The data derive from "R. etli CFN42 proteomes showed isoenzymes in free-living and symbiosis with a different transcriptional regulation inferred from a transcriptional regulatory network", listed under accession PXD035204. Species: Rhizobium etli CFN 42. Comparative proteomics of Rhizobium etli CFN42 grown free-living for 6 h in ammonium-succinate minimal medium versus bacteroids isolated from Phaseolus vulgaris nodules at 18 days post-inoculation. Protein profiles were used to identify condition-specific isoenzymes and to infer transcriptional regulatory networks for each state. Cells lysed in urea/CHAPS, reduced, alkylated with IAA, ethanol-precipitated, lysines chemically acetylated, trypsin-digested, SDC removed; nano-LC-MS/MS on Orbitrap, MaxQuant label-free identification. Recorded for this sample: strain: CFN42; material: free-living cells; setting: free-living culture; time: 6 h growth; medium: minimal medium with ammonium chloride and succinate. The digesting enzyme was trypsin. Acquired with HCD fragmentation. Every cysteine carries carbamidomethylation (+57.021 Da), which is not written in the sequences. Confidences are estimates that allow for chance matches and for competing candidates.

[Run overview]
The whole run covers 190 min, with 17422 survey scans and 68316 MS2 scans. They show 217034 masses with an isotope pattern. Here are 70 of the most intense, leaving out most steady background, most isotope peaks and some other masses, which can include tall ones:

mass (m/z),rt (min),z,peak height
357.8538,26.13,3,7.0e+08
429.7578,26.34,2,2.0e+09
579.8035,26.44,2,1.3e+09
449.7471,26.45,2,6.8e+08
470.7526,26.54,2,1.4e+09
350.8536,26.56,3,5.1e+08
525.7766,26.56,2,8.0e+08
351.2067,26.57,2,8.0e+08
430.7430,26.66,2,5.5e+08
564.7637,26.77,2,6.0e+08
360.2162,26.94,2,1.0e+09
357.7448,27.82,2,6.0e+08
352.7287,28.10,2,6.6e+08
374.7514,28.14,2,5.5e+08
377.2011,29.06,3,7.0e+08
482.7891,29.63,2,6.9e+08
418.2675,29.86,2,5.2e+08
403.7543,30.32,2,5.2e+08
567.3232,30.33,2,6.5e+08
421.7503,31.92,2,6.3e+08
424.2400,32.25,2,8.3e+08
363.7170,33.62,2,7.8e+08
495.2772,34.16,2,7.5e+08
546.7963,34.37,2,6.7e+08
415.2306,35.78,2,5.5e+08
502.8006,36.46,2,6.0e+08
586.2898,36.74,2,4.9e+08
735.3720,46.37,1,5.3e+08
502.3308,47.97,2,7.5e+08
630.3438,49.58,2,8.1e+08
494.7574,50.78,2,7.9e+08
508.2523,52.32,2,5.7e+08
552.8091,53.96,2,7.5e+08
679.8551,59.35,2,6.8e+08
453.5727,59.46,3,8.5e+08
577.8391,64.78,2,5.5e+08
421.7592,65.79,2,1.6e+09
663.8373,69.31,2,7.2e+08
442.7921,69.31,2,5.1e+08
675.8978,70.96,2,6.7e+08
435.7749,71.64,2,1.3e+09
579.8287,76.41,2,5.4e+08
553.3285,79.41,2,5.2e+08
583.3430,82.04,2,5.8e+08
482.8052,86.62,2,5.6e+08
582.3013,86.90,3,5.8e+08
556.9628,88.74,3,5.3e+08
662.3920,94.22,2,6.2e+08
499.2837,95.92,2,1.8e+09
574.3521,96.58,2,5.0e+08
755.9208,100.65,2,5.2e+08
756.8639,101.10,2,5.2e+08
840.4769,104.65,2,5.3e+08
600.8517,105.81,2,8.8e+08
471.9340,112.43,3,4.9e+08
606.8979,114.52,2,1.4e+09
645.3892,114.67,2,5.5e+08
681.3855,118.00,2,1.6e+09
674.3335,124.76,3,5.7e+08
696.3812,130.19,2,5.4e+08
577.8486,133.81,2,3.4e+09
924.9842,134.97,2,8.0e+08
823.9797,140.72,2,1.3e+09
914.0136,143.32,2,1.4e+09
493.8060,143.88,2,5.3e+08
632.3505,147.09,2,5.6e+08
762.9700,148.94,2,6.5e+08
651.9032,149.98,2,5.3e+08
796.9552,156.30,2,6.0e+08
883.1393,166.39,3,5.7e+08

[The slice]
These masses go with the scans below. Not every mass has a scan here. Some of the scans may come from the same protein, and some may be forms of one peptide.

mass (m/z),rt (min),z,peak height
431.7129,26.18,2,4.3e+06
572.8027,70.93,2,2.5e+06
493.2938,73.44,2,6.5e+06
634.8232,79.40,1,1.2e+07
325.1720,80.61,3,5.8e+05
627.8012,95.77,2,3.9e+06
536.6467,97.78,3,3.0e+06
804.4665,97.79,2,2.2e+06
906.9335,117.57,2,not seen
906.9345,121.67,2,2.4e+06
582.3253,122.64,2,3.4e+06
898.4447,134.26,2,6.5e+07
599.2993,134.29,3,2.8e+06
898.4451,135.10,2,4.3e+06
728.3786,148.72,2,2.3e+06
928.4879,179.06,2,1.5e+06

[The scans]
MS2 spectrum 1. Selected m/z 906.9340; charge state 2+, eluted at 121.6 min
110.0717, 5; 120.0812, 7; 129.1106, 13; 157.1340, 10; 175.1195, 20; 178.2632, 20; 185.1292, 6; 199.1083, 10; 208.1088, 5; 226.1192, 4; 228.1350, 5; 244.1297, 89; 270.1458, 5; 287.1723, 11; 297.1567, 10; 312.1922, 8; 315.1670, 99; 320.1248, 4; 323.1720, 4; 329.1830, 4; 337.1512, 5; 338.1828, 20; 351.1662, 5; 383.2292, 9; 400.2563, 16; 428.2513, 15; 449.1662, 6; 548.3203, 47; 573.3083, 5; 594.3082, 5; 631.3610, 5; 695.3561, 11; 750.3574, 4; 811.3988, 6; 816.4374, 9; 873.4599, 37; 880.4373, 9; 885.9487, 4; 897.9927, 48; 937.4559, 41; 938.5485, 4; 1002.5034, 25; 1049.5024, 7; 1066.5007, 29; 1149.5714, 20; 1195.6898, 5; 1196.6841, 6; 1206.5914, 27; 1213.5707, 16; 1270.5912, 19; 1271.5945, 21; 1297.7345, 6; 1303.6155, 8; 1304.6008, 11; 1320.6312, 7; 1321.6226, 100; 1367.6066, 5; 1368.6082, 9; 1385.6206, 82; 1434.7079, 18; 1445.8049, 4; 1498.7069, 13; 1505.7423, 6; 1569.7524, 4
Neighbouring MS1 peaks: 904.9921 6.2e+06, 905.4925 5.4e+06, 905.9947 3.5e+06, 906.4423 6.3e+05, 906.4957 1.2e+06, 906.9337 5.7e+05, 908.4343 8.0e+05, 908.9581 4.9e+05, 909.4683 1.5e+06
Peptide: SGVAIN(deam)GFEGGQM(ox)PIYR
Match confidence: 0.99
Not ruled out: none in contention
Source protein: Large ribosomal subunit protein uL15 (rplO, Q2K9J7)
Fragment matches:
110.0717, 5 <unassigned>; 120.0812, 7 <immonium F>; 129.1106, 13 <unassigned>; 157.1340, 10 <int AI-CO>; 175.1195, 20 <y(1)>; 178.2632, 20 <unassigned>; 185.1292, 6 <int AI>; 199.1083, 10 <unassigned>; 208.1088, 5 <unassigned>; 226.1192, 4 <b(3)-H2O>; 228.1350, 5 <int GVA>; 244.1297, 89 <b(3)>; 270.1458, 5 <unassigned>; 287.1723, 11 <a(4)>; 297.1567, 10 <b(4)-H2O>; 312.1922, 8 <unassigned>; 315.1670, 99 <b(4)>; 320.1248, 4 <int N(deam)GF>; 323.1720, 4 <unassigned>; 329.1830, 4 <unassigned>; 337.1512, 5 <unassigned>; 338.1828, 20 <y(2)>; 351.1662, 5 <unassigned>; 383.2292, 9 <unassigned>; 400.2563, 16 <a(5)>; 428.2513, 15 <b(5)>; 449.1662, 6 <int N(deam)GFE>; 548.3203, 47 <y(4)>; 573.3083, 5 <unassigned>; 594.3082, 5 <unassigned>; 631.3610, 5 <y(5)-CH4SO>; 695.3561, 11 <y(5)>; 750.3574, 4 <unassigned>; 811.3988, 6 <unassigned>; 816.4374, 9 <y(7)-CH4SO>; 873.4599, 37 <y(8)-CH4SO>; 880.4373, 9 <y(7)>; 885.9487, 4 <unassigned>; 897.9927, 48 <unassigned>; 937.4559, 41 <y(8)>; 938.5485, 4 <unassigned>; 1002.5034, 25 <y(9)-CH4SO>; 1049.5024, 7 <unassigned>; 1066.5007, 29 <y(9)>; 1149.5714, 20 <y(10)-CH4SO>; 1195.6898, 5 <unassigned>; 1196.6841, 6 <unassigned>; 1206.5914, 27 <y(11)-CH4SO>; 1213.5707, 16 <y(10)>; 1270.5912, 19 <y(11)>; 1271.5945, 21 <y(11)+i>; 1297.7345, 6 <unassigned>; 1303.6155, 8 <unassigned>; 1304.6008, 11 <unassigned>; 1320.6312, 7 <unassigned>; 1321.6226, 100 <y(12)-CH4SO>; 1367.6066, 5 <y(12)-H2O>; 1368.6082, 9 <unassigned>; 1385.6206, 82 <y(12)>; 1434.7079, 18 <y(13)-CH4SO>; 1445.8049, 4 <unassigned>; 1498.7069, 13 <y(13)>; 1505.7423, 6 <y(14)-CH4SO>; 1569.7524, 4 <y(14)>

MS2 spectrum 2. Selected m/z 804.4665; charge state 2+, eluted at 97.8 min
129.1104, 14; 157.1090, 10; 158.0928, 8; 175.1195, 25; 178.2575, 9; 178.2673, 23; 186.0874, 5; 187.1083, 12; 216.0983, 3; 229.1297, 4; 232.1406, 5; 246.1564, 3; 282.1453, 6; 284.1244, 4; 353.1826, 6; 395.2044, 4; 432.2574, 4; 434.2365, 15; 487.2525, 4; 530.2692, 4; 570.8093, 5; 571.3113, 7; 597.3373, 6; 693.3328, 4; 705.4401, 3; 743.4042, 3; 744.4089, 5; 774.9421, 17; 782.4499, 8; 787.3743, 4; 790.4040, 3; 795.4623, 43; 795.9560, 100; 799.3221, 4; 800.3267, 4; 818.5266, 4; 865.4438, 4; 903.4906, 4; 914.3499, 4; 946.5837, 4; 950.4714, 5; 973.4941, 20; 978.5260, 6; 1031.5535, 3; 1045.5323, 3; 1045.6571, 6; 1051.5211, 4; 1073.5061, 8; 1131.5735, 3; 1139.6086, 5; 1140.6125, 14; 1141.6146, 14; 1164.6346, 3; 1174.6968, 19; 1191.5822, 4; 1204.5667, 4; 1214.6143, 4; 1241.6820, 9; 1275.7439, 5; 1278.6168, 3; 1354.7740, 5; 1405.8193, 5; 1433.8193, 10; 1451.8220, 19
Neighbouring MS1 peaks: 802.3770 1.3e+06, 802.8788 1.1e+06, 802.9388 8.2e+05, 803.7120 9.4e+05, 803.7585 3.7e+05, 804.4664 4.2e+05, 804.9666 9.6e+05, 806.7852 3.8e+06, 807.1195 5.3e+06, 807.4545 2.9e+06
Peptide: RPLPIQIGAVETSAR
Match confidence: 0.99
Not ruled out: none in contention
Source protein: Hypothetical conserved protein (RHE_CH02313, Q2K7U3)
Fragment matches:
129.1104, 14 <unassigned>; 157.1090, 10 <y(1)-H2O>; 158.0928, 8 <y(1)-NH3>; 175.1195, 25 <y(1)>; 178.2575, 9 <unassigned>; 178.2673, 23 <unassigned>; 186.0874, 5 <unassigned>; 187.1083, 12 <unassigned>; 216.0983, 3 <unassigned>; 229.1297, 4 <y(2)-NH3>; 232.1406, 5 <unassigned>; 246.1564, 3 <y(2)>; 282.1453, 6 <unassigned>; 284.1244, 4 <unassigned>; 353.1826, 6 <unassigned>; 395.2044, 4 <unassigned>; 432.2574, 4 <unassigned>; 434.2365, 15 <y(4)>; 487.2525, 4 <unassigned>; 530.2692, 4 <unassigned>; 570.8093, 5 <unassigned>; 571.3113, 7 <unassigned>; 597.3373, 6 <unassigned>; 693.3328, 4 <unassigned>; 705.4401, 3 <b(6)>; 743.4042, 3 <unassigned>; 744.4089, 5 <unassigned>; 774.9421, 17 <unassigned>; 782.4499, 8 <unassigned>; 787.3743, 4 <unassigned>; 790.4040, 3 <y(8)>; 795.4623, 43 <prec-H2O^2>; 795.9560, 100 <prec-NH3^2>; 799.3221, 4 <unassigned>; 800.3267, 4 <unassigned>; 818.5266, 4 <b(7)>; 865.4438, 4 <unassigned>; 903.4906, 4 <y(9)>; 914.3499, 4 <unassigned>; 946.5837, 4 <b(9)>; 950.4714, 5 <unassigned>; 973.4941, 20 <unassigned>; 978.5260, 6 <unassigned>; 1031.5535, 3 <y(10)>; 1045.5323, 3 <unassigned>; 1045.6571, 6 <b(10)>; 1051.5211, 4 <unassigned>; 1073.5061, 8 <unassigned>; 1131.5735, 3 <unassigned>; 1139.6086, 5 <unassigned>; 1140.6125, 14 <unassigned>; 1141.6146, 14 <unassigned>; 1164.6346, 3 <unassigned>; 1174.6968, 19 <b(11)>; 1191.5822, 4 <unassigned>; 1204.5667, 4 <unassigned>; 1214.6143, 4 <unassigned>; 1241.6820, 9 <y(12)>; 1275.7439, 5 <b(12)>; 1278.6168, 3 <unassigned>; 1354.7740, 5 <y(13)>; 1405.8193, 5 <a(14)>; 1433.8193, 10 <b(14)>; 1451.8220, 19 <y(14)>

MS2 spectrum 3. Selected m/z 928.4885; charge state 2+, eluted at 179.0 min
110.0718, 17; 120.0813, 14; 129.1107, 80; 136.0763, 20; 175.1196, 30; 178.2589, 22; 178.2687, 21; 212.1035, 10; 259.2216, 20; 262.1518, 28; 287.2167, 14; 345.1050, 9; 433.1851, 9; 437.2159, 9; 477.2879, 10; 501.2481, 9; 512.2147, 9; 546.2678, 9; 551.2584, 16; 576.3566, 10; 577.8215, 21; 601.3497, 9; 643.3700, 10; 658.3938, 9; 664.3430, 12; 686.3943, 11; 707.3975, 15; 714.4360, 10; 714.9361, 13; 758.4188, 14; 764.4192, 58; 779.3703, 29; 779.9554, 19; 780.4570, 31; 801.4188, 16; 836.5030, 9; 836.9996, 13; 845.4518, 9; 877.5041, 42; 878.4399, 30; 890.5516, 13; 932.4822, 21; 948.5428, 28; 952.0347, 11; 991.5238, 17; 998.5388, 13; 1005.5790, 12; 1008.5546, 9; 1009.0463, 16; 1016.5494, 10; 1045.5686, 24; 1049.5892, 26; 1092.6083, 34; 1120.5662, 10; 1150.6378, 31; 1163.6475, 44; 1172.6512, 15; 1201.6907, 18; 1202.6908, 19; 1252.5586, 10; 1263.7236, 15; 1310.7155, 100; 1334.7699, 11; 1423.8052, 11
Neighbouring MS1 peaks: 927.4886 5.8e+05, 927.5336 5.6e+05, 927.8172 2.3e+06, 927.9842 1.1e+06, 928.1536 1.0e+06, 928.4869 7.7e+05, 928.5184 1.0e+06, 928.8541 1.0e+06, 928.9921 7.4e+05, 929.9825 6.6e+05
Peptide: GFNNIFASDFVVVSLAR
Match confidence: 0.90
Not ruled out: none in contention
Source protein: Large ribosomal subunit protein uL15 (rplO, Q2K9J7)
Fragment matches:
110.0718, 17 <unassigned>; 120.0813, 14 <immonium F>; 129.1107, 80 <unassigned>; 136.0763, 20 <unassigned>; 175.1196, 30 <y(1)>; 178.2589, 22 <unassigned>; 178.2687, 21 <unassigned>; 212.1035, 10 <unassigned>; 259.2216, 20 <unassigned>; 262.1518, 28 <unassigned>; 287.2167, 14 <unassigned>; 345.1050, 9 <unassigned>; 433.1851, 9 <b(4)>; 437.2159, 9 <unassigned>; 477.2879, 10 <unassigned>; 501.2481, 9 <unassigned>; 512.2147, 9 <unassigned>; 546.2678, 9 <b(5)>; 551.2584, 16 <unassigned>; 576.3566, 10 <unassigned>; 577.8215, 21 <unassigned>; 601.3497, 9 <unassigned>; 643.3700, 10 <unassigned>; 658.3938, 9 <unassigned>; 664.3430, 12 <unassigned>; 686.3943, 11 <unassigned>; 707.3975, 15 <unassigned>; 714.4360, 10 <unassigned>; 714.9361, 13 <unassigned>; 758.4188, 14 <unassigned>; 764.4192, 58 <unassigned>; 779.3703, 29 <unassigned>; 779.9554, 19 <unassigned>; 780.4570, 31 <unassigned>; 801.4188, 16 <unassigned>; 836.5030, 9 <unassigned>; 836.9996, 13 <unassigned>; 845.4518, 9 <unassigned>; 877.5041, 42 <unassigned>; 878.4399, 30 <unassigned>; 890.5516, 13 <y(8)>; 932.4822, 21 <unassigned>; 948.5428, 28 <unassigned>; 952.0347, 11 <unassigned>; 991.5238, 17 <unassigned>; 998.5388, 13 <unassigned>; 1005.5790, 12 <y(9)>; 1008.5546, 9 <unassigned>; 1009.0463, 16 <unassigned>; 1016.5494, 10 <unassigned>; 1045.5686, 24 <unassigned>; 1049.5892, 26 <unassigned>; 1092.6083, 34 <y(10)>; 1120.5662, 10 <unassigned>; 1150.6378, 31 <unassigned>; 1163.6475, 44 <y(11)>; 1172.6512, 15 <unassigned>; 1201.6907, 18 <unassigned>; 1202.6908, 19 <unassigned>; 1252.5586, 10 <unassigned>; 1263.7236, 15 <unassigned>; 1310.7155, 100 <y(12)>; 1334.7699, 11 <unassigned>; 1423.8052, 11 <y(13)>

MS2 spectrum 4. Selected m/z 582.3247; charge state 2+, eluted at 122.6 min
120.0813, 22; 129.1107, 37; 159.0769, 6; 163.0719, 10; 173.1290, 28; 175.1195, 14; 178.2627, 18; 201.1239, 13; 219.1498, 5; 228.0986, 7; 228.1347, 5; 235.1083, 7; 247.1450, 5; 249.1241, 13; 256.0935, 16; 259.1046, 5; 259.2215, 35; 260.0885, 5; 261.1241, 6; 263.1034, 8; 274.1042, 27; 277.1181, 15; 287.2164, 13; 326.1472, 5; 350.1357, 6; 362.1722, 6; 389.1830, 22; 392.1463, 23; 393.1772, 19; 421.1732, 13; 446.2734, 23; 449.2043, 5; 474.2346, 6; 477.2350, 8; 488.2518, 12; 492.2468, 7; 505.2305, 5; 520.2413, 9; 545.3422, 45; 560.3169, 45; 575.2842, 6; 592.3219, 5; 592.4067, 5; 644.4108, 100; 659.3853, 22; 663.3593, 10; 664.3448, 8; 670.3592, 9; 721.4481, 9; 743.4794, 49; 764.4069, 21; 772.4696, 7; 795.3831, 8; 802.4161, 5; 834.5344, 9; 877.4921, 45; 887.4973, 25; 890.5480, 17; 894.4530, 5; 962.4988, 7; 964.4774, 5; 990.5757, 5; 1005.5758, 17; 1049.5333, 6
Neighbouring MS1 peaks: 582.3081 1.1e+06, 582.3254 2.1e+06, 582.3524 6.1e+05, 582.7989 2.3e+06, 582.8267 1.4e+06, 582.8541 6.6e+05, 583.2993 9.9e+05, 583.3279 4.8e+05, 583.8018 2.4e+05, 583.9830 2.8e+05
Against scan 3, the neutral mass is about 692.33 Da lighter. The peaks in common include scan 3's y(1), y(8) and y(9).
Peptide: ASDFVVVSLAR
Match confidence: 0.99
Not ruled out: none in contention
Source protein: Large ribosomal subunit protein uL15 (rplO, Q2K9J7)
Fragment matches:
120.0813, 22 <immonium F>; 129.1107, 37 <unassigned>; 159.0769, 6 <b(2)>; 163.0719, 10 <unassigned>; 173.1290, 28 <unassigned>; 175.1195, 14 <y(1)>; 178.2627, 18 <unassigned>; 201.1239, 13 <unassigned>; 219.1498, 5 <unassigned>; 228.0986, 7 <unassigned>; 228.1347, 5 <unassigned>; 235.1083, 7 <unassigned>; 247.1450, 5 <unassigned>; 249.1241, 13 <unassigned>; 256.0935, 16 <b(3)-H2O>; 259.1046, 5 <unassigned>; 259.2215, 35 <unassigned>; 260.0885, 5 <unassigned>; 261.1241, 6 <unassigned>; 263.1034, 8 <unassigned>; 274.1042, 27 <b(3)>; 277.1181, 15 <unassigned>; 287.2164, 13 <unassigned>; 326.1472, 5 <unassigned>; 350.1357, 6 <int SDF>; 362.1722, 6 <int DFV>; 389.1830, 22 <unassigned>; 392.1463, 23 <unassigned>; 393.1772, 19 <a(4)>; 421.1732, 13 <b(4)>; 446.2734, 23 <y(4)>; 449.2043, 5 <int SDFV>; 474.2346, 6 <unassigned>; 477.2350, 8 <unassigned>; 488.2518, 12 <unassigned>; 492.2468, 7 <a(5)>; 505.2305, 5 <unassigned>; 520.2413, 9 <b(5)>; 545.3422, 45 <y(5)>; 560.3169, 45 <unassigned>; 575.2842, 6 <unassigned>; 592.3219, 5 <unassigned>; 592.4067, 5 <unassigned>; 644.4108, 100 <y(6)>; 659.3853, 22 <unassigned>; 663.3593, 10 <unassigned>; 664.3448, 8 <unassigned>; 670.3592, 9 <unassigned>; 721.4481, 9 <unassigned>; 743.4794, 49 <y(7)>; 764.4069, 21 <unassigned>; 772.4696, 7 <unassigned>; 795.3831, 8 <unassigned>; 802.4161, 5 <unassigned>; 834.5344, 9 <unassigned>; 877.4921, 45 <unassigned>; 887.4973, 25 <unassigned>; 890.5480, 17 <y(8)>; 894.4530, 5 <unassigned>; 962.4988, 7 <unassigned>; 964.4774, 5 <unassigned>; 990.5757, 5 <unassigned>; 1005.5758, 17 <y(9)>; 1049.5333, 6 <unassigned>

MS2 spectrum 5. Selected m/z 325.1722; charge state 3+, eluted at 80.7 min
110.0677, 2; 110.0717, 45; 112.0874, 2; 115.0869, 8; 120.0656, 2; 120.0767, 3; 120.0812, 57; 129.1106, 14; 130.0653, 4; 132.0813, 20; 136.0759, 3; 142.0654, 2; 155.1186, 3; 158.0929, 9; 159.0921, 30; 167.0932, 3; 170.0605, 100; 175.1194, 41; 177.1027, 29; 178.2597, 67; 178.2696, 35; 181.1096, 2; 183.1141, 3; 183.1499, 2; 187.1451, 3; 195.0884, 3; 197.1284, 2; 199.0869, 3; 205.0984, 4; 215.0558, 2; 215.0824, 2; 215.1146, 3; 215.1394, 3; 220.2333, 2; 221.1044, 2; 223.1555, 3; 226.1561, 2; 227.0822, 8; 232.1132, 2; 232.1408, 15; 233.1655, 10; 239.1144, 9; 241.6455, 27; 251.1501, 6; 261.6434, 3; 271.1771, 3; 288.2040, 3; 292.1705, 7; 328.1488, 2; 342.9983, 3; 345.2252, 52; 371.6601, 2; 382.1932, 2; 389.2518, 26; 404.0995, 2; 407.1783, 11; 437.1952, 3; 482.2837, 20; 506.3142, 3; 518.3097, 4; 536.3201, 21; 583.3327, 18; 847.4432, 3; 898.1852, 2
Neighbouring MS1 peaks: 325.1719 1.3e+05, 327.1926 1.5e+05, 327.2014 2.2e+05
Peptide: WGFTHLGR
Match confidence: 0.95
Not ruled out: none in contention
Source protein: Transcriptional regulator protein, AraC family (RHE_PD00098, Q8KL23)
Fragment matches:
110.0677, 2 <unassigned>; 110.0717, 45 <immonium H>; 112.0874, 2 <immonium R-NH3>; 115.0869, 8 <unassigned>; 120.0656, 2 <unassigned>; 120.0767, 3 <unassigned>; 120.0812, 57 <immonium F>; 129.1106, 14 <unassigned>; 130.0653, 4 <unassigned>; 132.0813, 20 <unassigned>; 136.0759, 3 <unassigned>; 142.0654, 2 <unassigned>; 155.1186, 3 <unassigned>; 158.0929, 9 <y(1)-NH3>; 159.0921, 30 <immonium W>; 167.0932, 3 <unassigned>; 170.0605, 100 <unassigned>; 175.1194, 41 <y(1)>; 177.1027, 29 <int GF-CO>; 178.2597, 67 <unassigned>; 178.2696, 35 <unassigned>; 181.1096, 2 <unassigned>; 183.1141, 3 <unassigned>; 183.1499, 2 <unassigned>; 187.1451, 3 <unassigned>; 195.0884, 3 <unassigned>; 197.1284, 2 <unassigned>; 199.0869, 3 <unassigned>; 205.0984, 4 <int GF>; 215.0558, 2 <unassigned>; 215.0824, 2 <unassigned>; 215.1146, 3 <y(2)-NH3>; 215.1394, 3 <unassigned>; 220.2333, 2 <unassigned>; 221.1044, 2 <int TH-H2O>; 223.1555, 3 <int HL-CO>; 226.1561, 2 <unassigned>; 227.0822, 8 <unassigned>; 232.1132, 2 <unassigned>; 232.1408, 15 <y(2)>; 233.1655, 10 <unassigned>; 239.1144, 9 <int TH>; 241.6455, 27 <y(4)^2>; 251.1501, 6 <int HL>; 261.6434, 3 <unassigned>; 271.1771, 3 <unassigned>; 288.2040, 3 <unassigned>; 292.1705, 7 <y(5)^2>; 328.1488, 2 <unassigned>; 342.9983, 3 <unassigned>; 345.2252, 52 <y(3)>; 371.6601, 2 <unassigned>; 382.1932, 2 <unassigned>; 389.2518, 26 <unassigned>; 404.0995, 2 <unassigned>; 407.1783, 11 <unassigned>; 437.1952, 3 <unassigned>; 482.2837, 20 <y(4)>; 506.3142, 3 <unassigned>; 518.3097, 4 <unassigned>; 536.3201, 21 <unassigned>; 583.3327, 18 <y(5)>; 847.4432, 3 <unassigned>; 898.1852, 2 <unassigned>

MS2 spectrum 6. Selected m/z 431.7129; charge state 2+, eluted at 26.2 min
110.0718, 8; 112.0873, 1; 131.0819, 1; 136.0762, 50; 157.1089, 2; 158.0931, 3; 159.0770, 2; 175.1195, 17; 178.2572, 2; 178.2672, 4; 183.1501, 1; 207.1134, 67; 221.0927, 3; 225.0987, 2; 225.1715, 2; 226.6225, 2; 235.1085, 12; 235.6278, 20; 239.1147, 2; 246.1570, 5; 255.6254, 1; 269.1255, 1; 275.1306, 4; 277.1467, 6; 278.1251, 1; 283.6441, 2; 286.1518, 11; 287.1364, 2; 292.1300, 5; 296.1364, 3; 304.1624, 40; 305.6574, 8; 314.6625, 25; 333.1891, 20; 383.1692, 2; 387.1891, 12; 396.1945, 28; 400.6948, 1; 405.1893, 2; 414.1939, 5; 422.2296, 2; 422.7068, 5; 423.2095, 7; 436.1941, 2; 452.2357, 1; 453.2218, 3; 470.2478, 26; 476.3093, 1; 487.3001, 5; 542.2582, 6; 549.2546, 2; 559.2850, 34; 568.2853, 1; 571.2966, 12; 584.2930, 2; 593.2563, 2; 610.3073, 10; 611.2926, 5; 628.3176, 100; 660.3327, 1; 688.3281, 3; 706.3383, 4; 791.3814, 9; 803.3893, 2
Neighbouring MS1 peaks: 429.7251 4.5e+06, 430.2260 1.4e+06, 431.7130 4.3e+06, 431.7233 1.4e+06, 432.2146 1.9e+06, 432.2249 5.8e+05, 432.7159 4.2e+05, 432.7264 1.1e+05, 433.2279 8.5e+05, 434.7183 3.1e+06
Peptide: AYGTHSAR
Match confidence: 0.99
Not ruled out: none in contention
Source protein: Hypothetical conserved protein (RHE_CH02313, Q2K7U3)
Fragment matches:
110.0718, 8 <immonium H>; 112.0873, 1 <immonium R-NH3>; 131.0819, 1 <int GT-CO>; 136.0762, 50 <immonium Y>; 157.1089, 2 <y(1)-H2O>; 158.0931, 3 <y(1)-NH3>; 159.0770, 2 <int GT>; 175.1195, 17 <y(1)>; 178.2572, 2 <unassigned>; 178.2672, 4 <unassigned>; 183.1501, 1 <unassigned>; 207.1134, 67 <a(2)>; 221.0927, 3 <int YG>; 225.0987, 2 <int HS>; 225.1715, 2 <unassigned>; 226.6225, 2 <y(4)-H2O^2>; 235.1085, 12 <b(2)>; 235.6278, 20 <y(4)^2>; 239.1147, 2 <int TH>; 246.1570, 5 <y(2)>; 255.6254, 1 <unassigned>; 269.1255, 1 <unassigned>; 275.1306, 4 <unassigned>; 277.1467, 6 <y(5)-H2O^2>; 278.1251, 1 <int GTH-H2O>; 283.6441, 2 <unassigned>; 286.1518, 11 <y(5)^2>; 287.1364, 2 <unassigned>; 292.1300, 5 <b(3)>; 296.1364, 3 <int GTH>; 304.1624, 40 <unassigned>; 305.6574, 8 <y(6)-H2O^2>; 314.6625, 25 <y(6)^2>; 333.1891, 20 <y(3)>; 383.1692, 2 <int GTHS>; 387.1891, 12 <y(7)-H2O^2>; 396.1945, 28 <y(7)^2>; 400.6948, 1 <unassigned>; 405.1893, 2 <unassigned>; 414.1939, 5 <unassigned>; 422.2296, 2 <unassigned>; 422.7068, 5 <prec-H2O^2>; 423.2095, 7 <unassigned>; 436.1941, 2 <unassigned>; 452.2357, 1 <y(4)-H2O>; 453.2218, 3 <y(4)-NH3>; 470.2478, 26 <y(4)>; 476.3093, 1 <unassigned>; 487.3001, 5 <unassigned>; 542.2582, 6 <unassigned>; 549.2546, 2 <unassigned>; 559.2850, 34 <unassigned>; 568.2853, 1 <unassigned>; 571.2966, 12 <y(5)>; 584.2930, 2 <unassigned>; 593.2563, 2 <unassigned>; 610.3073, 10 <y(6)-H2O>; 611.2926, 5 <y(6)-NH3>; 628.3176, 100 <y(6)>; 660.3327, 1 <unassigned>; 688.3281, 3 <unassigned>; 706.3383, 4 <unassigned>; 791.3814, 9 <y(7)>; 803.3893, 2 <unassigned>
Likely also present: RISSDER, charge 2, m/z 431.72; its peaks: y(2) 304.1624, b(5) 559.2850, y(5) 593.2563, b(6) 688.3281, y(6) 706.3383

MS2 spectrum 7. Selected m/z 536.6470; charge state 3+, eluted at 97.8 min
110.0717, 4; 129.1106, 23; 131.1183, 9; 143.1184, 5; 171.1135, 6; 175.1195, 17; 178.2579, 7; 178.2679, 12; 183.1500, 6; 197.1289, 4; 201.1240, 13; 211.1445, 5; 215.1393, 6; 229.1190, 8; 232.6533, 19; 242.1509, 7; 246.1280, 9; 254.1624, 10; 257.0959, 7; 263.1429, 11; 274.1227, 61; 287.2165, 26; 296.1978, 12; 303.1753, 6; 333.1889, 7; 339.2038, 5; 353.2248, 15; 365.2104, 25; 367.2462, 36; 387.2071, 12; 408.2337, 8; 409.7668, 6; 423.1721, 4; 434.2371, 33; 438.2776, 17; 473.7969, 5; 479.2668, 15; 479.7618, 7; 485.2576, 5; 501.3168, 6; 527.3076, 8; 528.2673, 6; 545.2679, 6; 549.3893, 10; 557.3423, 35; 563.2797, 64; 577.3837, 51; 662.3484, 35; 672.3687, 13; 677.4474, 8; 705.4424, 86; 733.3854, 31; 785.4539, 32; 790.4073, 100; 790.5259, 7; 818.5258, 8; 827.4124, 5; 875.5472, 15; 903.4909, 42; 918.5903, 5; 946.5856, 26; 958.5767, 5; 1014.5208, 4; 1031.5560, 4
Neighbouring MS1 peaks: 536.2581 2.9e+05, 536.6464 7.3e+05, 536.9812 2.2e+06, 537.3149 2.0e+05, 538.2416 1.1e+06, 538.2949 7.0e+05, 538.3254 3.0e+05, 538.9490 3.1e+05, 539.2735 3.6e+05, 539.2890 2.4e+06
Same neutral mass as scan 2, in a different charge state and at about the same time. Recurring here: that scan's b(6), b(7), b(9), y(1), y(4), y(8), y(9) and y(10).
Peptide: RPLPIQIGAVETSAR
Match confidence: 0.99
Not ruled out: none in contention
Source protein: Hypothetical conserved protein (RHE_CH02313, Q2K7U3)
Fragment matches:
110.0717, 4 <unassigned>; 129.1106, 23 <unassigned>; 131.1183, 9 <unassigned>; 143.1184, 5 <int IG-CO>; 171.1135, 6 <int IG>; 175.1195, 17 <y(1)>; 178.2579, 7 <unassigned>; 178.2679, 12 <unassigned>; 183.1500, 6 <int PL-CO>; 197.1289, 4 <unassigned>; 201.1240, 13 <int VE-CO>; 211.1445, 5 <int PL>; 215.1393, 6 <unassigned>; 229.1190, 8 <int VE>; 232.6533, 19 <b(4)^2>; 242.1509, 7 <int IQ>; 246.1280, 9 <unassigned>; 254.1624, 10 <b(2)>; 257.0959, 7 <unassigned>; 263.1429, 11 <unassigned>; 274.1227, 61 <unassigned>; 287.2165, 26 <unassigned>; 296.1978, 12 <unassigned>; 303.1753, 6 <unassigned>; 333.1889, 7 <y(3)>; 339.2038, 5 <int PIQ>; 353.2248, 15 <b(6)^2>; 365.2104, 25 <unassigned>; 367.2462, 36 <b(3)>; 387.2071, 12 <unassigned>; 408.2337, 8 <unassigned>; 409.7668, 6 <b(7)^2>; 423.1721, 4 <unassigned>; 434.2371, 33 <y(4)>; 438.2776, 17 <b(8)^2>; 473.7969, 5 <b(9)^2>; 479.2668, 15 <unassigned>; 479.7618, 7 <unassigned>; 485.2576, 5 <unassigned>; 501.3168, 6 <unassigned>; 527.3076, 8 <unassigned>; 528.2673, 6 <unassigned>; 545.2679, 6 <y(5)-H2O>; 549.3893, 10 <a(5)>; 557.3423, 35 <unassigned>; 563.2797, 64 <y(5)>; 577.3837, 51 <b(5)>; 662.3484, 35 <y(6)>; 672.3687, 13 <unassigned>; 677.4474, 8 <a(6)>; 705.4424, 86 <b(6)>; 733.3854, 31 <y(7)>; 785.4539, 32 <unassigned>; 790.4073, 100 <y(8)>; 790.5259, 7 <unassigned>; 818.5258, 8 <b(7)>; 827.4124, 5 <unassigned>; 875.5472, 15 <b(8)>; 903.4909, 42 <y(9)>; 918.5903, 5 <a(9)>; 946.5856, 26 <b(9)>; 958.5767, 5 <unassigned>; 1014.5208, 4 <y(10)-NH3>; 1031.5560, 4 <y(10)>

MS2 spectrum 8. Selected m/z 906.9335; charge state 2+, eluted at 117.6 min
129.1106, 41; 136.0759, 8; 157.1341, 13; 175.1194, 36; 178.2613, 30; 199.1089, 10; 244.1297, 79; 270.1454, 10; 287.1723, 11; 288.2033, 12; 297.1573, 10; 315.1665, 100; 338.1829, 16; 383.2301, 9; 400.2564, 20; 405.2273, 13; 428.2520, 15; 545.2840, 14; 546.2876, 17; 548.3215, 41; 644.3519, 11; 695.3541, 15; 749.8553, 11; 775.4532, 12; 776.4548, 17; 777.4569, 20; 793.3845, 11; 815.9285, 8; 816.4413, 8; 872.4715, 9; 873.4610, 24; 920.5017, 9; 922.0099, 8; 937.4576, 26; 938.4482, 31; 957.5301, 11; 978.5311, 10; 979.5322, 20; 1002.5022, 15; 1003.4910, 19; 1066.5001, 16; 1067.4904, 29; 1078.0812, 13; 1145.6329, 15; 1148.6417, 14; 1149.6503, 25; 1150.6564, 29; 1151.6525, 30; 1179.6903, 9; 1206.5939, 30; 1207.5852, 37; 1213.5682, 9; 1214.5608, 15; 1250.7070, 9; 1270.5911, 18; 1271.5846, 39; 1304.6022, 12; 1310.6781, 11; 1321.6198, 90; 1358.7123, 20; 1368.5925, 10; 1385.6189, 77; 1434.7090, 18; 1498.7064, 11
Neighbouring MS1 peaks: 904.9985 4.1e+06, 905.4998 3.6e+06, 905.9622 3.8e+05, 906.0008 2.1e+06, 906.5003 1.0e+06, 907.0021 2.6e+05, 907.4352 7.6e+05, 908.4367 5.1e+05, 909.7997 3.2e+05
The same precursor as scan 1, but 4 min earlier. The peaks in common include that scan's y(4), y(5), y(8), y(9), y(10), y(11), y(12) and y(13).
Peptide: SGVAIN(deam)GFEGGQM(ox)PIYR
Match confidence: 0.85
Not ruled out: SGVAINGFEGGQ(deam)M(ox)PIYR (confidence 0.10)
Source protein: Large ribosomal subunit protein uL15 (rplO, Q2K9J7)
Fragment matches for the leading candidate:
129.1106, 41 <unassigned>; 136.0759, 8 <immonium Y>; 157.1341, 13 <unassigned>; 175.1194, 36 <y(1)>; 178.2613, 30 <unassigned>; 199.1089, 10 <unassigned>; 244.1297, 79 <b(3)>; 270.1454, 10 <unassigned>; 287.1723, 11 <a(4)>; 288.2033, 12 <unassigned>; 297.1573, 10 <b(4)-H2O>; 315.1665, 100 <b(4)>; 338.1829, 16 <y(2)>; 383.2301, 9 <unassigned>; 400.2564, 20 <a(5)>; 405.2273, 13 <unassigned>; 428.2520, 15 <b(5)>; 545.2840, 14 <unassigned>; 546.2876, 17 <unassigned>; 548.3215, 41 <y(4)>; 644.3519, 11 <unassigned>; 695.3541, 15 <y(5)>; 749.8553, 11 <y(13)^2>; 775.4532, 12 <unassigned>; 776.4548, 17 <unassigned>; 777.4569, 20 <unassigned>; 793.3845, 11 <unassigned>; 815.9285, 8 <unassigned>; 816.4413, 8 <y(7)-CH4SO>; 872.4715, 9 <unassigned>; 873.4610, 24 <y(8)-CH4SO>; 920.5017, 9 <unassigned>; 922.0099, 8 <unassigned>; 937.4576, 26 <y(8)>; 938.4482, 31 <unassigned>; 957.5301, 11 <unassigned>; 978.5311, 10 <unassigned>; 979.5322, 20 <unassigned>; 1002.5022, 15 <y(9)-CH4SO>; 1003.4910, 19 <unassigned>; 1066.5001, 16 <y(9)>; 1067.4904, 29 <unassigned>; 1078.0812, 13 <unassigned>; 1145.6329, 15 <unassigned>; 1148.6417, 14 <unassigned>; 1149.6503, 25 <unassigned>; 1150.6564, 29 <unassigned>; 1151.6525, 30 <unassigned>; 1179.6903, 9 <unassigned>; 1206.5939, 30 <y(11)-CH4SO>; 1207.5852, 37 <unassigned>; 1213.5682, 9 <y(10)>; 1214.5608, 15 <unassigned>; 1250.7070, 9 <unassigned>; 1270.5911, 18 <y(11)>; 1271.5846, 39 <unassigned>; 1304.6022, 12 <unassigned>; 1310.6781, 11 <unassigned>; 1321.6198, 90 <y(12)-CH4SO>; 1358.7123, 20 <unassigned>; 1368.5925, 10 <y(12)-NH3>; 1385.6189, 77 <y(12)>; 1434.7090, 18 <y(13)-CH4SO>; 1498.7064, 11 <y(13)>

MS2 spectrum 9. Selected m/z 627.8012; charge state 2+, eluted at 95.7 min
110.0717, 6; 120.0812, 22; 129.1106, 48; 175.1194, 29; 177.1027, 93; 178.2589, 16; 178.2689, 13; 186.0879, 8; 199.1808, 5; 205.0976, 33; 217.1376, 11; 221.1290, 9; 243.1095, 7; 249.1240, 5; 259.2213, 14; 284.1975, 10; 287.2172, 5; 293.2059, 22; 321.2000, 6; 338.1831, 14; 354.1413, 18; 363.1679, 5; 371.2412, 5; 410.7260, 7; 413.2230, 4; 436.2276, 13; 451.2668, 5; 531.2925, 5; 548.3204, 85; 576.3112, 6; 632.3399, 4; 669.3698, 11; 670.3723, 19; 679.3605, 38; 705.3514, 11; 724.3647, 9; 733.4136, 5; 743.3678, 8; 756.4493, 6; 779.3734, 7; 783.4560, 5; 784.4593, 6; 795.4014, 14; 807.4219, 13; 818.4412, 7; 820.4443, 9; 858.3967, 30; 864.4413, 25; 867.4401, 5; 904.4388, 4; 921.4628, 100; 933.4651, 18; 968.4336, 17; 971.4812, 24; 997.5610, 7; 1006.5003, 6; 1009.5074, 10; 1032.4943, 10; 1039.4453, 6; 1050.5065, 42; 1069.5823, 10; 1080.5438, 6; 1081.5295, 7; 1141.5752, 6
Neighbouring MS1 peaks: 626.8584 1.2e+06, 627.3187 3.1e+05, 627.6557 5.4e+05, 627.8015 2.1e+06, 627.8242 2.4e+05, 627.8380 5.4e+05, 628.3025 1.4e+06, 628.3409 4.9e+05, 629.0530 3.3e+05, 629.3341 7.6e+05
Relative to scan 8, the neutral mass is about 558.26 Da lighter. Shared peaks include scan 8's y(1), y(2) and y(4).
Peptide: GFEGGQMPIYR
Match confidence: 0.99
Not ruled out: none in contention
Source protein: Large ribosomal subunit protein uL15 (rplO, Q2K9J7)
Fragment matches:
110.0717, 6 <unassigned>; 120.0812, 22 <immonium F>; 129.1106, 48 <unassigned>; 175.1194, 29 <y(1)>; 177.1027, 93 <a(2)>; 178.2589, 16 <unassigned>; 178.2689, 13 <unassigned>; 186.0879, 8 <int GQ>; 199.1808, 5 <unassigned>; 205.0976, 33 <b(2)>; 217.1376, 11 <unassigned>; 221.1290, 9 <unassigned>; 243.1095, 7 <int GGQ>; 249.1240, 5 <unassigned>; 259.2213, 14 <unassigned>; 284.1975, 10 <unassigned>; 287.2172, 5 <unassigned>; 293.2059, 22 <unassigned>; 321.2000, 6 <unassigned>; 338.1831, 14 <y(2)>; 354.1413, 18 <unassigned>; 363.1679, 5 <unassigned>; 371.2412, 5 <unassigned>; 410.7260, 7 <unassigned>; 413.2230, 4 <unassigned>; 436.2276, 13 <unassigned>; 451.2668, 5 <y(3)>; 531.2925, 5 <y(4)-NH3>; 548.3204, 85 <y(4)>; 576.3112, 6 <unassigned>; 632.3399, 4 <unassigned>; 669.3698, 11 <unassigned>; 670.3723, 19 <unassigned>; 679.3605, 38 <y(5)>; 705.3514, 11 <unassigned>; 724.3647, 9 <unassigned>; 733.4136, 5 <unassigned>; 743.3678, 8 <unassigned>; 756.4493, 6 <unassigned>; 779.3734, 7 <unassigned>; 783.4560, 5 <unassigned>; 784.4593, 6 <unassigned>; 795.4014, 14 <unassigned>; 807.4219, 13 <y(6)>; 818.4412, 7 <unassigned>; 820.4443, 9 <unassigned>; 858.3967, 30 <unassigned>; 864.4413, 25 <y(7)>; 867.4401, 5 <unassigned>; 904.4388, 4 <y(8)-NH3>; 921.4628, 100 <y(8)>; 933.4651, 18 <unassigned>; 968.4336, 17 <unassigned>; 971.4812, 24 <unassigned>; 997.5610, 7 <unassigned>; 1006.5003, 6 <unassigned>; 1009.5074, 10 <unassigned>; 1032.4943, 10 <y(9)-H2O>; 1039.4453, 6 <unassigned>; 1050.5065, 42 <y(9)>; 1069.5823, 10 <unassigned>; 1080.5438, 6 <unassigned>; 1081.5295, 7 <unassigned>; 1141.5752, 6 <unassigned>

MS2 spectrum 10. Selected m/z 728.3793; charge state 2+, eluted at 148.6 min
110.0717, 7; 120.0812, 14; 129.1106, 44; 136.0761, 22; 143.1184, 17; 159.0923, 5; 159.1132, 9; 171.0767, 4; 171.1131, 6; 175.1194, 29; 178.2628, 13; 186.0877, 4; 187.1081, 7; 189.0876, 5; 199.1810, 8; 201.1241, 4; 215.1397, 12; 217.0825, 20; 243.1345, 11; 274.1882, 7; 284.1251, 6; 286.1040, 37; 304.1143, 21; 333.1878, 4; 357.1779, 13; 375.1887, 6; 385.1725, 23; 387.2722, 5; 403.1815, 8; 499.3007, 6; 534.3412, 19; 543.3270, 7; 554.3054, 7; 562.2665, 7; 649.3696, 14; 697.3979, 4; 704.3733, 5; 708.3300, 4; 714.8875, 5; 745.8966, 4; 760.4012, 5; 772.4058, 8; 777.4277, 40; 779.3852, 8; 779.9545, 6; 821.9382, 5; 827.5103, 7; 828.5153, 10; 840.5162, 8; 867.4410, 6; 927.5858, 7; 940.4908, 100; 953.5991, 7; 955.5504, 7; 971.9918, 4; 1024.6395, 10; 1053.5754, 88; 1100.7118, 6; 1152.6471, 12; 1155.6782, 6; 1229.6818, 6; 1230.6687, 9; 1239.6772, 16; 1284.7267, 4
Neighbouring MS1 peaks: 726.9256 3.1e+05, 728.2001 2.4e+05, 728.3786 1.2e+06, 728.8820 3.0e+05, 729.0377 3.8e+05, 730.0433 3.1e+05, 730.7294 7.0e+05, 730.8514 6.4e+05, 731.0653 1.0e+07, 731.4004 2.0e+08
Peptide: TDSVLYQDFLVR
Match confidence: 0.99
Not ruled out: none in contention
Source protein: Hypothetical conserved protein (RHE_CH02313, Q2K7U3)
Fragment matches:
110.0717, 7 <unassigned>; 120.0812, 14 <immonium F>; 129.1106, 44 <unassigned>; 136.0761, 22 <immonium Y>; 143.1184, 17 <unassigned>; 159.0923, 5 <unassigned>; 159.1132, 9 <int SV-CO>; 171.0767, 4 <unassigned>; 171.1131, 6 <unassigned>; 175.1194, 29 <y(1)>; 178.2628, 13 <unassigned>; 186.0877, 4 <unassigned>; 187.1081, 7 <int SV>; 189.0876, 5 <a(2)>; 199.1810, 8 <unassigned>; 201.1241, 4 <unassigned>; 215.1397, 12 <unassigned>; 217.0825, 20 <b(2)>; 243.1345, 11 <unassigned>; 274.1882, 7 <y(2)>; 284.1251, 6 <unassigned>; 286.1040, 37 <b(3)-H2O>; 304.1143, 21 <b(3)>; 333.1878, 4 <unassigned>; 357.1779, 13 <unassigned>; 375.1887, 6 <a(4)>; 385.1725, 23 <b(4)-H2O>; 387.2722, 5 <y(3)>; 403.1815, 8 <b(4)>; 499.3007, 6 <unassigned>; 534.3412, 19 <y(4)>; 543.3270, 7 <unassigned>; 554.3054, 7 <unassigned>; 562.2665, 7 <unassigned>; 649.3696, 14 <y(5)>; 697.3979, 4 <unassigned>; 704.3733, 5 <unassigned>; 708.3300, 4 <unassigned>; 714.8875, 5 <unassigned>; 745.8966, 4 <unassigned>; 760.4012, 5 <y(6)-NH3>; 772.4058, 8 <unassigned>; 777.4277, 40 <y(6)>; 779.3852, 8 <unassigned>; 779.9545, 6 <unassigned>; 821.9382, 5 <unassigned>; 827.5103, 7 <unassigned>; 828.5153, 10 <unassigned>; 840.5162, 8 <unassigned>; 867.4410, 6 <unassigned>; 927.5858, 7 <unassigned>; 940.4908, 100 <y(7)>; 953.5991, 7 <unassigned>; 955.5504, 7 <unassigned>; 971.9918, 4 <unassigned>; 1024.6395, 10 <unassigned>; 1053.5754, 88 <y(8)>; 1100.7118, 6 <unassigned>; 1152.6471, 12 <y(9)>; 1155.6782, 6 <unassigned>; 1229.6818, 6 <unassigned>; 1230.6687, 9 <unassigned>; 1239.6772, 16 <y(10)>; 1284.7267, 4 <unassigned>

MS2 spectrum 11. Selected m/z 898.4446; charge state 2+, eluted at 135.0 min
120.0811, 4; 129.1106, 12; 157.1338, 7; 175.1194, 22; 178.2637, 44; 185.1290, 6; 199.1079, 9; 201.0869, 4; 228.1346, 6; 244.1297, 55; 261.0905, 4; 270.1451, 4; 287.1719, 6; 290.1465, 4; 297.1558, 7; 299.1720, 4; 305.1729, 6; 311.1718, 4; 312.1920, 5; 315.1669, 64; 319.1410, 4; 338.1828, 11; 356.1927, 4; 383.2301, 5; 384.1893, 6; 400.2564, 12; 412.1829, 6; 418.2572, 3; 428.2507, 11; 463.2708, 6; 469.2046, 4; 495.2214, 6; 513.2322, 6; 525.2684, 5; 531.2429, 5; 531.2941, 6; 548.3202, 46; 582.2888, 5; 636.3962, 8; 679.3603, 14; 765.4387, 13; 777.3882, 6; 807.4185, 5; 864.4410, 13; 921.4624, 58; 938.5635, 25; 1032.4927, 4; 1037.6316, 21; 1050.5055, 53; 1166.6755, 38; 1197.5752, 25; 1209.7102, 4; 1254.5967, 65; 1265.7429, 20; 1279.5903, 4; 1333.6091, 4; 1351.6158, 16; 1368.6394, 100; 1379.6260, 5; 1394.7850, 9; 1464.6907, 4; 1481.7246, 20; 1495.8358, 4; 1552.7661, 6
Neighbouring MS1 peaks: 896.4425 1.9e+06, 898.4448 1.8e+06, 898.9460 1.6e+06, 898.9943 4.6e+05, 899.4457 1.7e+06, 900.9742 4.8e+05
Relative to scan 9, the neutral mass is about 541.29 Da heavier. Recurring here: that scan's y(1), y(2), y(4), y(5), y(6), y(7), y(8) and y(9).
Peptide: SGVAINGFEGGQMPIYR
Match confidence: 0.99
Not ruled out: none in contention
Source protein: Large ribosomal subunit protein uL15 (rplO, Q2K9J7)
Fragment matches:
120.0811, 4 <immonium F>; 129.1106, 12 <unassigned>; 157.1338, 7 <int AI-CO>; 175.1194, 22 <y(1)>; 178.2637, 44 <unassigned>; 185.1290, 6 <int AI>; 199.1079, 9 <unassigned>; 201.0869, 4 <unassigned>; 228.1346, 6 <int IN>; 244.1297, 55 <b(3)>; 261.0905, 4 <unassigned>; 270.1451, 4 <unassigned>; 287.1719, 6 <a(4)>; 290.1465, 4 <unassigned>; 297.1558, 7 <b(4)-H2O>; 299.1720, 4 <int AIN>; 305.1729, 6 <unassigned>; 311.1718, 4 <unassigned>; 312.1920, 5 <unassigned>; 315.1669, 64 <b(4)>; 319.1410, 4 <int NGF>; 338.1828, 11 <y(2)>; 356.1927, 4 <int AING>; 383.2301, 5 <unassigned>; 384.1893, 6 <unassigned>; 400.2564, 12 <a(5)>; 412.1829, 6 <unassigned>; 418.2572, 3 <unassigned>; 428.2507, 11 <b(5)>; 463.2708, 6 <unassigned>; 469.2046, 4 <unassigned>; 495.2214, 6 <unassigned>; 513.2322, 6 <unassigned>; 525.2684, 5 <b(6)-NH3>; 531.2429, 5 <unassigned>; 531.2941, 6 <y(4)-NH3>; 548.3202, 46 <y(4)>; 582.2888, 5 <b(7)-NH3>; 636.3962, 8 <unassigned>; 679.3603, 14 <y(5)>; 765.4387, 13 <unassigned>; 777.3882, 6 <unassigned>; 807.4185, 5 <y(6)>; 864.4410, 13 <y(7)>; 921.4624, 58 <y(8)>; 938.5635, 25 <unassigned>; 1032.4927, 4 <y(9)-H2O>; 1037.6316, 21 <unassigned>; 1050.5055, 53 <y(9)>; 1166.6755, 38 <unassigned>; 1197.5752, 25 <y(10)>; 1209.7102, 4 <unassigned>; 1254.5967, 65 <y(11)>; 1265.7429, 20 <unassigned>; 1279.5903, 4 <unassigned>; 1333.6091, 4 <unassigned>; 1351.6158, 16 <y(12)-NH3>; 1368.6394, 100 <y(12)>; 1379.6260, 5 <unassigned>; 1394.7850, 9 <unassigned>; 1464.6907, 4 <y(13)-NH3>; 1481.7246, 20 <y(13)>; 1495.8358, 4 <unassigned>; 1552.7661, 6 <y(14)>

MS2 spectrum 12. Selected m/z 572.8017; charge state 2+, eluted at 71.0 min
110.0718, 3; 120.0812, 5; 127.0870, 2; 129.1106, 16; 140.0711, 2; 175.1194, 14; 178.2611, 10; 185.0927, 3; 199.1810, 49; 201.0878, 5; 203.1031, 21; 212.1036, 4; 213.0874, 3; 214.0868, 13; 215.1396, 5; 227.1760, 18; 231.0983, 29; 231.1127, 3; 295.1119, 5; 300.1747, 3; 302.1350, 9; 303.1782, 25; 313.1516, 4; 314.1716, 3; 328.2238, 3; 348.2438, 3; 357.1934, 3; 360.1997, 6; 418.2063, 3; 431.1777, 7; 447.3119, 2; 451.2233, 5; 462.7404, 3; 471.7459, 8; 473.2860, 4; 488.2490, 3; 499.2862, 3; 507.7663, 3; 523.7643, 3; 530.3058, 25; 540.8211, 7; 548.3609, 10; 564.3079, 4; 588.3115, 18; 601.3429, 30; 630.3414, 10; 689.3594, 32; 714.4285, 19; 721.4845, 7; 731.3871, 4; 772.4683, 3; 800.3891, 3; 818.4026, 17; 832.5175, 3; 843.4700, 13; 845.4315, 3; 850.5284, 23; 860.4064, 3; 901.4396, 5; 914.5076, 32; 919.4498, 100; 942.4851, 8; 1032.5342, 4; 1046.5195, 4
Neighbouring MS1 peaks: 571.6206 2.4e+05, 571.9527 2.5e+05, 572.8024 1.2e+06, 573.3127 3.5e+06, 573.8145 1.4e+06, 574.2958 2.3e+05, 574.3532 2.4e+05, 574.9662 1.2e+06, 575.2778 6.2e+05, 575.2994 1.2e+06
Peptide: TEAELAGIANR
Match confidence: 0.99
Not ruled out: none in contention
Source protein: Hypothetical conserved protein (RHE_CH02313, Q2K7U3)
Fragment matches:
110.0718, 3 <unassigned>; 120.0812, 5 <unassigned>; 127.0870, 2 <unassigned>; 129.1106, 16 <unassigned>; 140.0711, 2 <unassigned>; 175.1194, 14 <y(1)>; 178.2611, 10 <unassigned>; 185.0927, 3 <unassigned>; 199.1810, 49 <unassigned>; 201.0878, 5 <unassigned>; 203.1031, 21 <a(2)>; 212.1036, 4 <unassigned>; 213.0874, 3 <b(2)-H2O>; 214.0868, 13 <unassigned>; 215.1396, 5 <unassigned>; 227.1760, 18 <unassigned>; 231.0983, 29 <b(2)>; 231.1127, 3 <unassigned>; 295.1119, 5 <unassigned>; 300.1747, 3 <unassigned>; 302.1350, 9 <b(3)>; 303.1782, 25 <unassigned>; 313.1516, 4 <unassigned>; 314.1716, 3 <int AEL>; 328.2238, 3 <unassigned>; 348.2438, 3 <unassigned>; 357.1934, 3 <unassigned>; 360.1997, 6 <y(3)>; 418.2063, 3 <unassigned>; 431.1777, 7 <b(4)>; 447.3119, 2 <unassigned>; 451.2233, 5 <unassigned>; 462.7404, 3 <unassigned>; 471.7459, 8 <unassigned>; 473.2860, 4 <y(4)>; 488.2490, 3 <unassigned>; 499.2862, 3 <unassigned>; 507.7663, 3 <unassigned>; 523.7643, 3 <unassigned>; 530.3058, 25 <y(5)>; 540.8211, 7 <unassigned>; 548.3609, 10 <unassigned>; 564.3079, 4 <unassigned>; 588.3115, 18 <unassigned>; 601.3429, 30 <y(6)>; 630.3414, 10 <unassigned>; 689.3594, 32 <unassigned>; 714.4285, 19 <y(7)>; 721.4845, 7 <unassigned>; 731.3871, 4 <unassigned>; 772.4683, 3 <unassigned>; 800.3891, 3 <unassigned>; 818.4026, 17 <unassigned>; 832.5175, 3 <unassigned>; 843.4700, 13 <y(8)>; 845.4315, 3 <unassigned>; 850.5284, 23 <unassigned>; 860.4064, 3 <unassigned>; 901.4396, 5 <unassigned>; 914.5076, 32 <y(9)>; 919.4498, 100 <unassigned>; 942.4851, 8 <unassigned>; 1032.5342, 4 <unassigned>; 1046.5195, 4 <unassigned>
Likely also present: LITETGLDQR, charge 2, m/z 573.31; its peaks: b(2) 227.1760, y(2) 303.1782, b(3) 328.2238, y(3) 418.2063, y(5) 588.3115, y(6) 689.3594, y(7) 818.4026, y(8) 919.4498, y(9) 1032.5342

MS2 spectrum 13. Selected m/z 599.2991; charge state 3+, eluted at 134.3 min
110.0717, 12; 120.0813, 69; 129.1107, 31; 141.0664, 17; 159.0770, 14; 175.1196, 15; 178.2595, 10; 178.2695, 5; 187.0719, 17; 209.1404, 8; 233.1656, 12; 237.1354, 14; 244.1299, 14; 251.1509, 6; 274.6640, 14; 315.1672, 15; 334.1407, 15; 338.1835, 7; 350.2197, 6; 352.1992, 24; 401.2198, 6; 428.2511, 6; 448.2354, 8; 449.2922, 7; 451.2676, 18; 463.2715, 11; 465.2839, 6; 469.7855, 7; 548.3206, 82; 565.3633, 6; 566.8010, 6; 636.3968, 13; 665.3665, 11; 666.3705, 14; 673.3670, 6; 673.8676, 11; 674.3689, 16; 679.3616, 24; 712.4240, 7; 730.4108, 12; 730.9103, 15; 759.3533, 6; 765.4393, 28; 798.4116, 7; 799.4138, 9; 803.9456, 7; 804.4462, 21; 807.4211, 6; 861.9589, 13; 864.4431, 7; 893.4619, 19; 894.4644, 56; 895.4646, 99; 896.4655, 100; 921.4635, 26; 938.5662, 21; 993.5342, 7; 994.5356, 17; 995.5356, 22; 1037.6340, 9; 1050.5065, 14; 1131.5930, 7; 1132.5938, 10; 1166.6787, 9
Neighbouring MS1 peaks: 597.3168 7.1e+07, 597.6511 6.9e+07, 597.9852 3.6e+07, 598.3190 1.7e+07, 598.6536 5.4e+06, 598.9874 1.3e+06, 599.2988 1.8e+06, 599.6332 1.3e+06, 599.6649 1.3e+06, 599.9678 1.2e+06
The same neutral mass as scan 11, at another charge. Recurring here: scan 11's y(1), y(2), y(4), y(5), y(6), y(7), y(8) and y(9).
Peptide: SGVAINGFEGGQMPIYR
Match confidence: 0.99
Not ruled out: none in contention
Source protein: Large ribosomal subunit protein uL15 (rplO, Q2K9J7)
Fragment matches:
110.0717, 12 <unassigned>; 120.0813, 69 <immonium F>; 129.1107, 31 <unassigned>; 141.0664, 17 <unassigned>; 159.0770, 14 <unassigned>; 175.1196, 15 <y(1)>; 178.2595, 10 <unassigned>; 178.2695, 5 <unassigned>; 187.0719, 17 <unassigned>; 209.1404, 8 <unassigned>; 233.1656, 12 <unassigned>; 237.1354, 14 <unassigned>; 244.1299, 14 <b(3)>; 251.1509, 6 <unassigned>; 274.6640, 14 <y(4)^2>; 315.1672, 15 <b(4)>; 334.1407, 15 <int GFE>; 338.1835, 7 <y(2)>; 350.2197, 6 <unassigned>; 352.1992, 24 <unassigned>; 401.2198, 6 <unassigned>; 428.2511, 6 <b(5)>; 448.2354, 8 <unassigned>; 449.2922, 7 <unassigned>; 451.2676, 18 <y(3)>; 463.2715, 11 <unassigned>; 465.2839, 6 <unassigned>; 469.7855, 7 <unassigned>; 548.3206, 82 <y(4)>; 565.3633, 6 <unassigned>; 566.8010, 6 <unassigned>; 636.3968, 13 <unassigned>; 665.3665, 11 <unassigned>; 666.3705, 14 <unassigned>; 673.3670, 6 <unassigned>; 673.8676, 11 <unassigned>; 674.3689, 16 <unassigned>; 679.3616, 24 <y(5)>; 712.4240, 7 <unassigned>; 730.4108, 12 <unassigned>; 730.9103, 15 <unassigned>; 759.3533, 6 <unassigned>; 765.4393, 28 <unassigned>; 798.4116, 7 <unassigned>; 799.4138, 9 <unassigned>; 803.9456, 7 <unassigned>; 804.4462, 21 <unassigned>; 807.4211, 6 <y(6)>; 861.9589, 13 <unassigned>; 864.4431, 7 <y(7)>; 893.4619, 19 <unassigned>; 894.4644, 56 <unassigned>; 895.4646, 99 <unassigned>; 896.4655, 100 <unassigned>; 921.4635, 26 <y(8)>; 938.5662, 21 <unassigned>; 993.5342, 7 <unassigned>; 994.5356, 17 <unassigned>; 995.5356, 22 <unassigned>; 1037.6340, 9 <unassigned>; 1050.5065, 14 <y(9)>; 1131.5930, 7 <unassigned>; 1132.5938, 10 <unassigned>; 1166.6787, 9 <unassigned>

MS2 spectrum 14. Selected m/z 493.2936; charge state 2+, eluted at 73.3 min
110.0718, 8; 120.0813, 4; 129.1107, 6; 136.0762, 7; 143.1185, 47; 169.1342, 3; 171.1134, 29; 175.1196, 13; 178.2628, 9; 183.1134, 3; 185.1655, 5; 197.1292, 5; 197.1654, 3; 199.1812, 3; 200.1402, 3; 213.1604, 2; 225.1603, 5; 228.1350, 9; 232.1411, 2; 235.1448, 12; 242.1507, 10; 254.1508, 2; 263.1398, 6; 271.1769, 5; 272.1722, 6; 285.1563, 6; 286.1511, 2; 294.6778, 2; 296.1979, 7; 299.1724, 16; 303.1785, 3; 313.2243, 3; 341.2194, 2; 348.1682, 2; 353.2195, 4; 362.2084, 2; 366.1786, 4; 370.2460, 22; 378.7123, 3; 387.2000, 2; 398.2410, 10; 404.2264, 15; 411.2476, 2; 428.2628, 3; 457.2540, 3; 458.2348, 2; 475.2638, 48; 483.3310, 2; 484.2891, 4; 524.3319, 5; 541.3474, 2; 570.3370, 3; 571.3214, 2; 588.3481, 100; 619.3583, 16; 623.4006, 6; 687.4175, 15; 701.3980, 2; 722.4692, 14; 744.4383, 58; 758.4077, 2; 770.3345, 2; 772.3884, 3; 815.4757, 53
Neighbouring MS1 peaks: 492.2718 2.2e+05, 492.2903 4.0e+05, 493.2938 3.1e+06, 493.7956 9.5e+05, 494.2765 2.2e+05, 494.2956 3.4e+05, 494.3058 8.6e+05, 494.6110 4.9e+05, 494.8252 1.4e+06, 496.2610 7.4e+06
Peptide: GLAGVIATQR
Match confidence: 0.99
Not ruled out: none in contention
Source protein: Hypothetical conserved protein (RHE_CH02313, Q2K7U3)
Fragment matches:
110.0718, 8 <unassigned>; 120.0813, 4 <unassigned>; 129.1107, 6 <unassigned>; 136.0762, 7 <unassigned>; 143.1185, 47 <a(2)>; 169.1342, 3 <unassigned>; 171.1134, 29 <b(2)>; 175.1196, 13 <y(1)>; 178.2628, 9 <unassigned>; 183.1134, 3 <unassigned>; 185.1655, 5 <int VI-CO>; 197.1292, 5 <unassigned>; 197.1654, 3 <unassigned>; 199.1812, 3 <unassigned>; 200.1402, 3 <unassigned>; 213.1604, 2 <int VI>; 225.1603, 5 <unassigned>; 228.1350, 9 <int AGV>; 232.1411, 2 <unassigned>; 235.1448, 12 <unassigned>; 242.1507, 10 <b(3)>; 254.1508, 2 <unassigned>; 263.1398, 6 <unassigned>; 271.1769, 5 <a(4)>; 272.1722, 6 <unassigned>; 285.1563, 6 <unassigned>; 286.1511, 2 <y(2)-NH3>; 294.6778, 2 <y(5)^2>; 296.1979, 7 <unassigned>; 299.1724, 16 <b(4)>; 303.1785, 3 <y(2)>; 313.2243, 3 <unassigned>; 341.2194, 2 <int LAGV>; 348.1682, 2 <unassigned>; 353.2195, 4 <unassigned>; 362.2084, 2 <unassigned>; 366.1786, 4 <unassigned>; 370.2460, 22 <a(5)>; 378.7123, 3 <unassigned>; 387.2000, 2 <y(3)-NH3>; 398.2410, 10 <b(5)>; 404.2264, 15 <y(3)>; 411.2476, 2 <unassigned>; 428.2628, 3 <unassigned>; 457.2540, 3 <y(4)-H2O>; 458.2348, 2 <y(4)-NH3>; 475.2638, 48 <y(4)>; 483.3310, 2 <unassigned>; 484.2891, 4 <prec-H2O^2>; 524.3319, 5 <unassigned>; 541.3474, 2 <unassigned>; 570.3370, 3 <y(5)-H2O>; 571.3214, 2 <y(5)-NH3>; 588.3481, 100 <y(5)>; 619.3583, 16 <unassigned>; 623.4006, 6 <unassigned>; 687.4175, 15 <y(6)>; 701.3980, 2 <unassigned>; 722.4692, 14 <unassigned>; 744.4383, 58 <y(7)>; 758.4077, 2 <unassigned>; 770.3345, 2 <unassigned>; 772.3884, 3 <unassigned>; 815.4757, 53 <y(8)>
Likely also present: YVVVIHVR, charge 2, m/z 492.80; its peaks: b(2) 263.1398, b(3) 362.2084, y(3) 411.2476, y(4) 524.3319, y(5) 623.4006, y(6) 722.4692

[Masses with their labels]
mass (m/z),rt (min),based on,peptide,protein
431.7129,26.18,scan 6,AYGTHSAR,Hypothetical conserved protein (Q2K7U3)
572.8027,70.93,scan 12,TEAELAGIANR,Hypothetical conserved protein (Q2K7U3)
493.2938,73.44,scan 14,GLAGVIATQR,Hypothetical conserved protein (Q2K7U3)
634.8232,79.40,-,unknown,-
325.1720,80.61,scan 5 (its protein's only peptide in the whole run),WGFTHLGR,"Transcriptional regulator protein, AraC family (Q8KL23) (rests on one peptide)"
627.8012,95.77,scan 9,GFEGGQMPIYR,rplO
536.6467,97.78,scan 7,RPLPIQIGAVETSAR,Hypothetical conserved protein (Q2K7U3)
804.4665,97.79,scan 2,RPLPIQIGAVETSAR,Hypothetical conserved protein (Q2K7U3)
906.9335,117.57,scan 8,SGVAIN(deam)GFEGGQM(ox)PIYR (site uncertain),rplO
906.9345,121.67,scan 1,SGVAIN(deam)GFEGGQM(ox)PIYR,rplO
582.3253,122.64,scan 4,ASDFVVVSLAR,rplO
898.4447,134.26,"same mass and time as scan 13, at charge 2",SGVAINGFEGGQMPIYR,rplO
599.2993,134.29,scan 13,SGVAINGFEGGQMPIYR,rplO
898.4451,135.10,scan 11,SGVAINGFEGGQMPIYR,rplO
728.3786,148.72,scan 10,TDSVLYQDFLVR,Hypothetical conserved protein (Q2K7U3)
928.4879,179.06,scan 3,GFNNIFASDFVVVSLAR,rplO

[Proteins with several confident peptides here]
- Scans 1, 3, 4, 8, 9, 11 and 13: 4 peptides of Large ribosomal subunit protein uL15 (rplO, Q2K9J7). These scans cover residues 42-58 and 64-80 of its 158 residues.
- Scans 2, 6, 7, 10, 12 and 14: 5 peptides of Hypothetical conserved protein (RHE_CH02313, Q2K7U3). These scans cover residues 74-84, 167-176, 237-251, 348-359 and 436-443 of its 497 residues.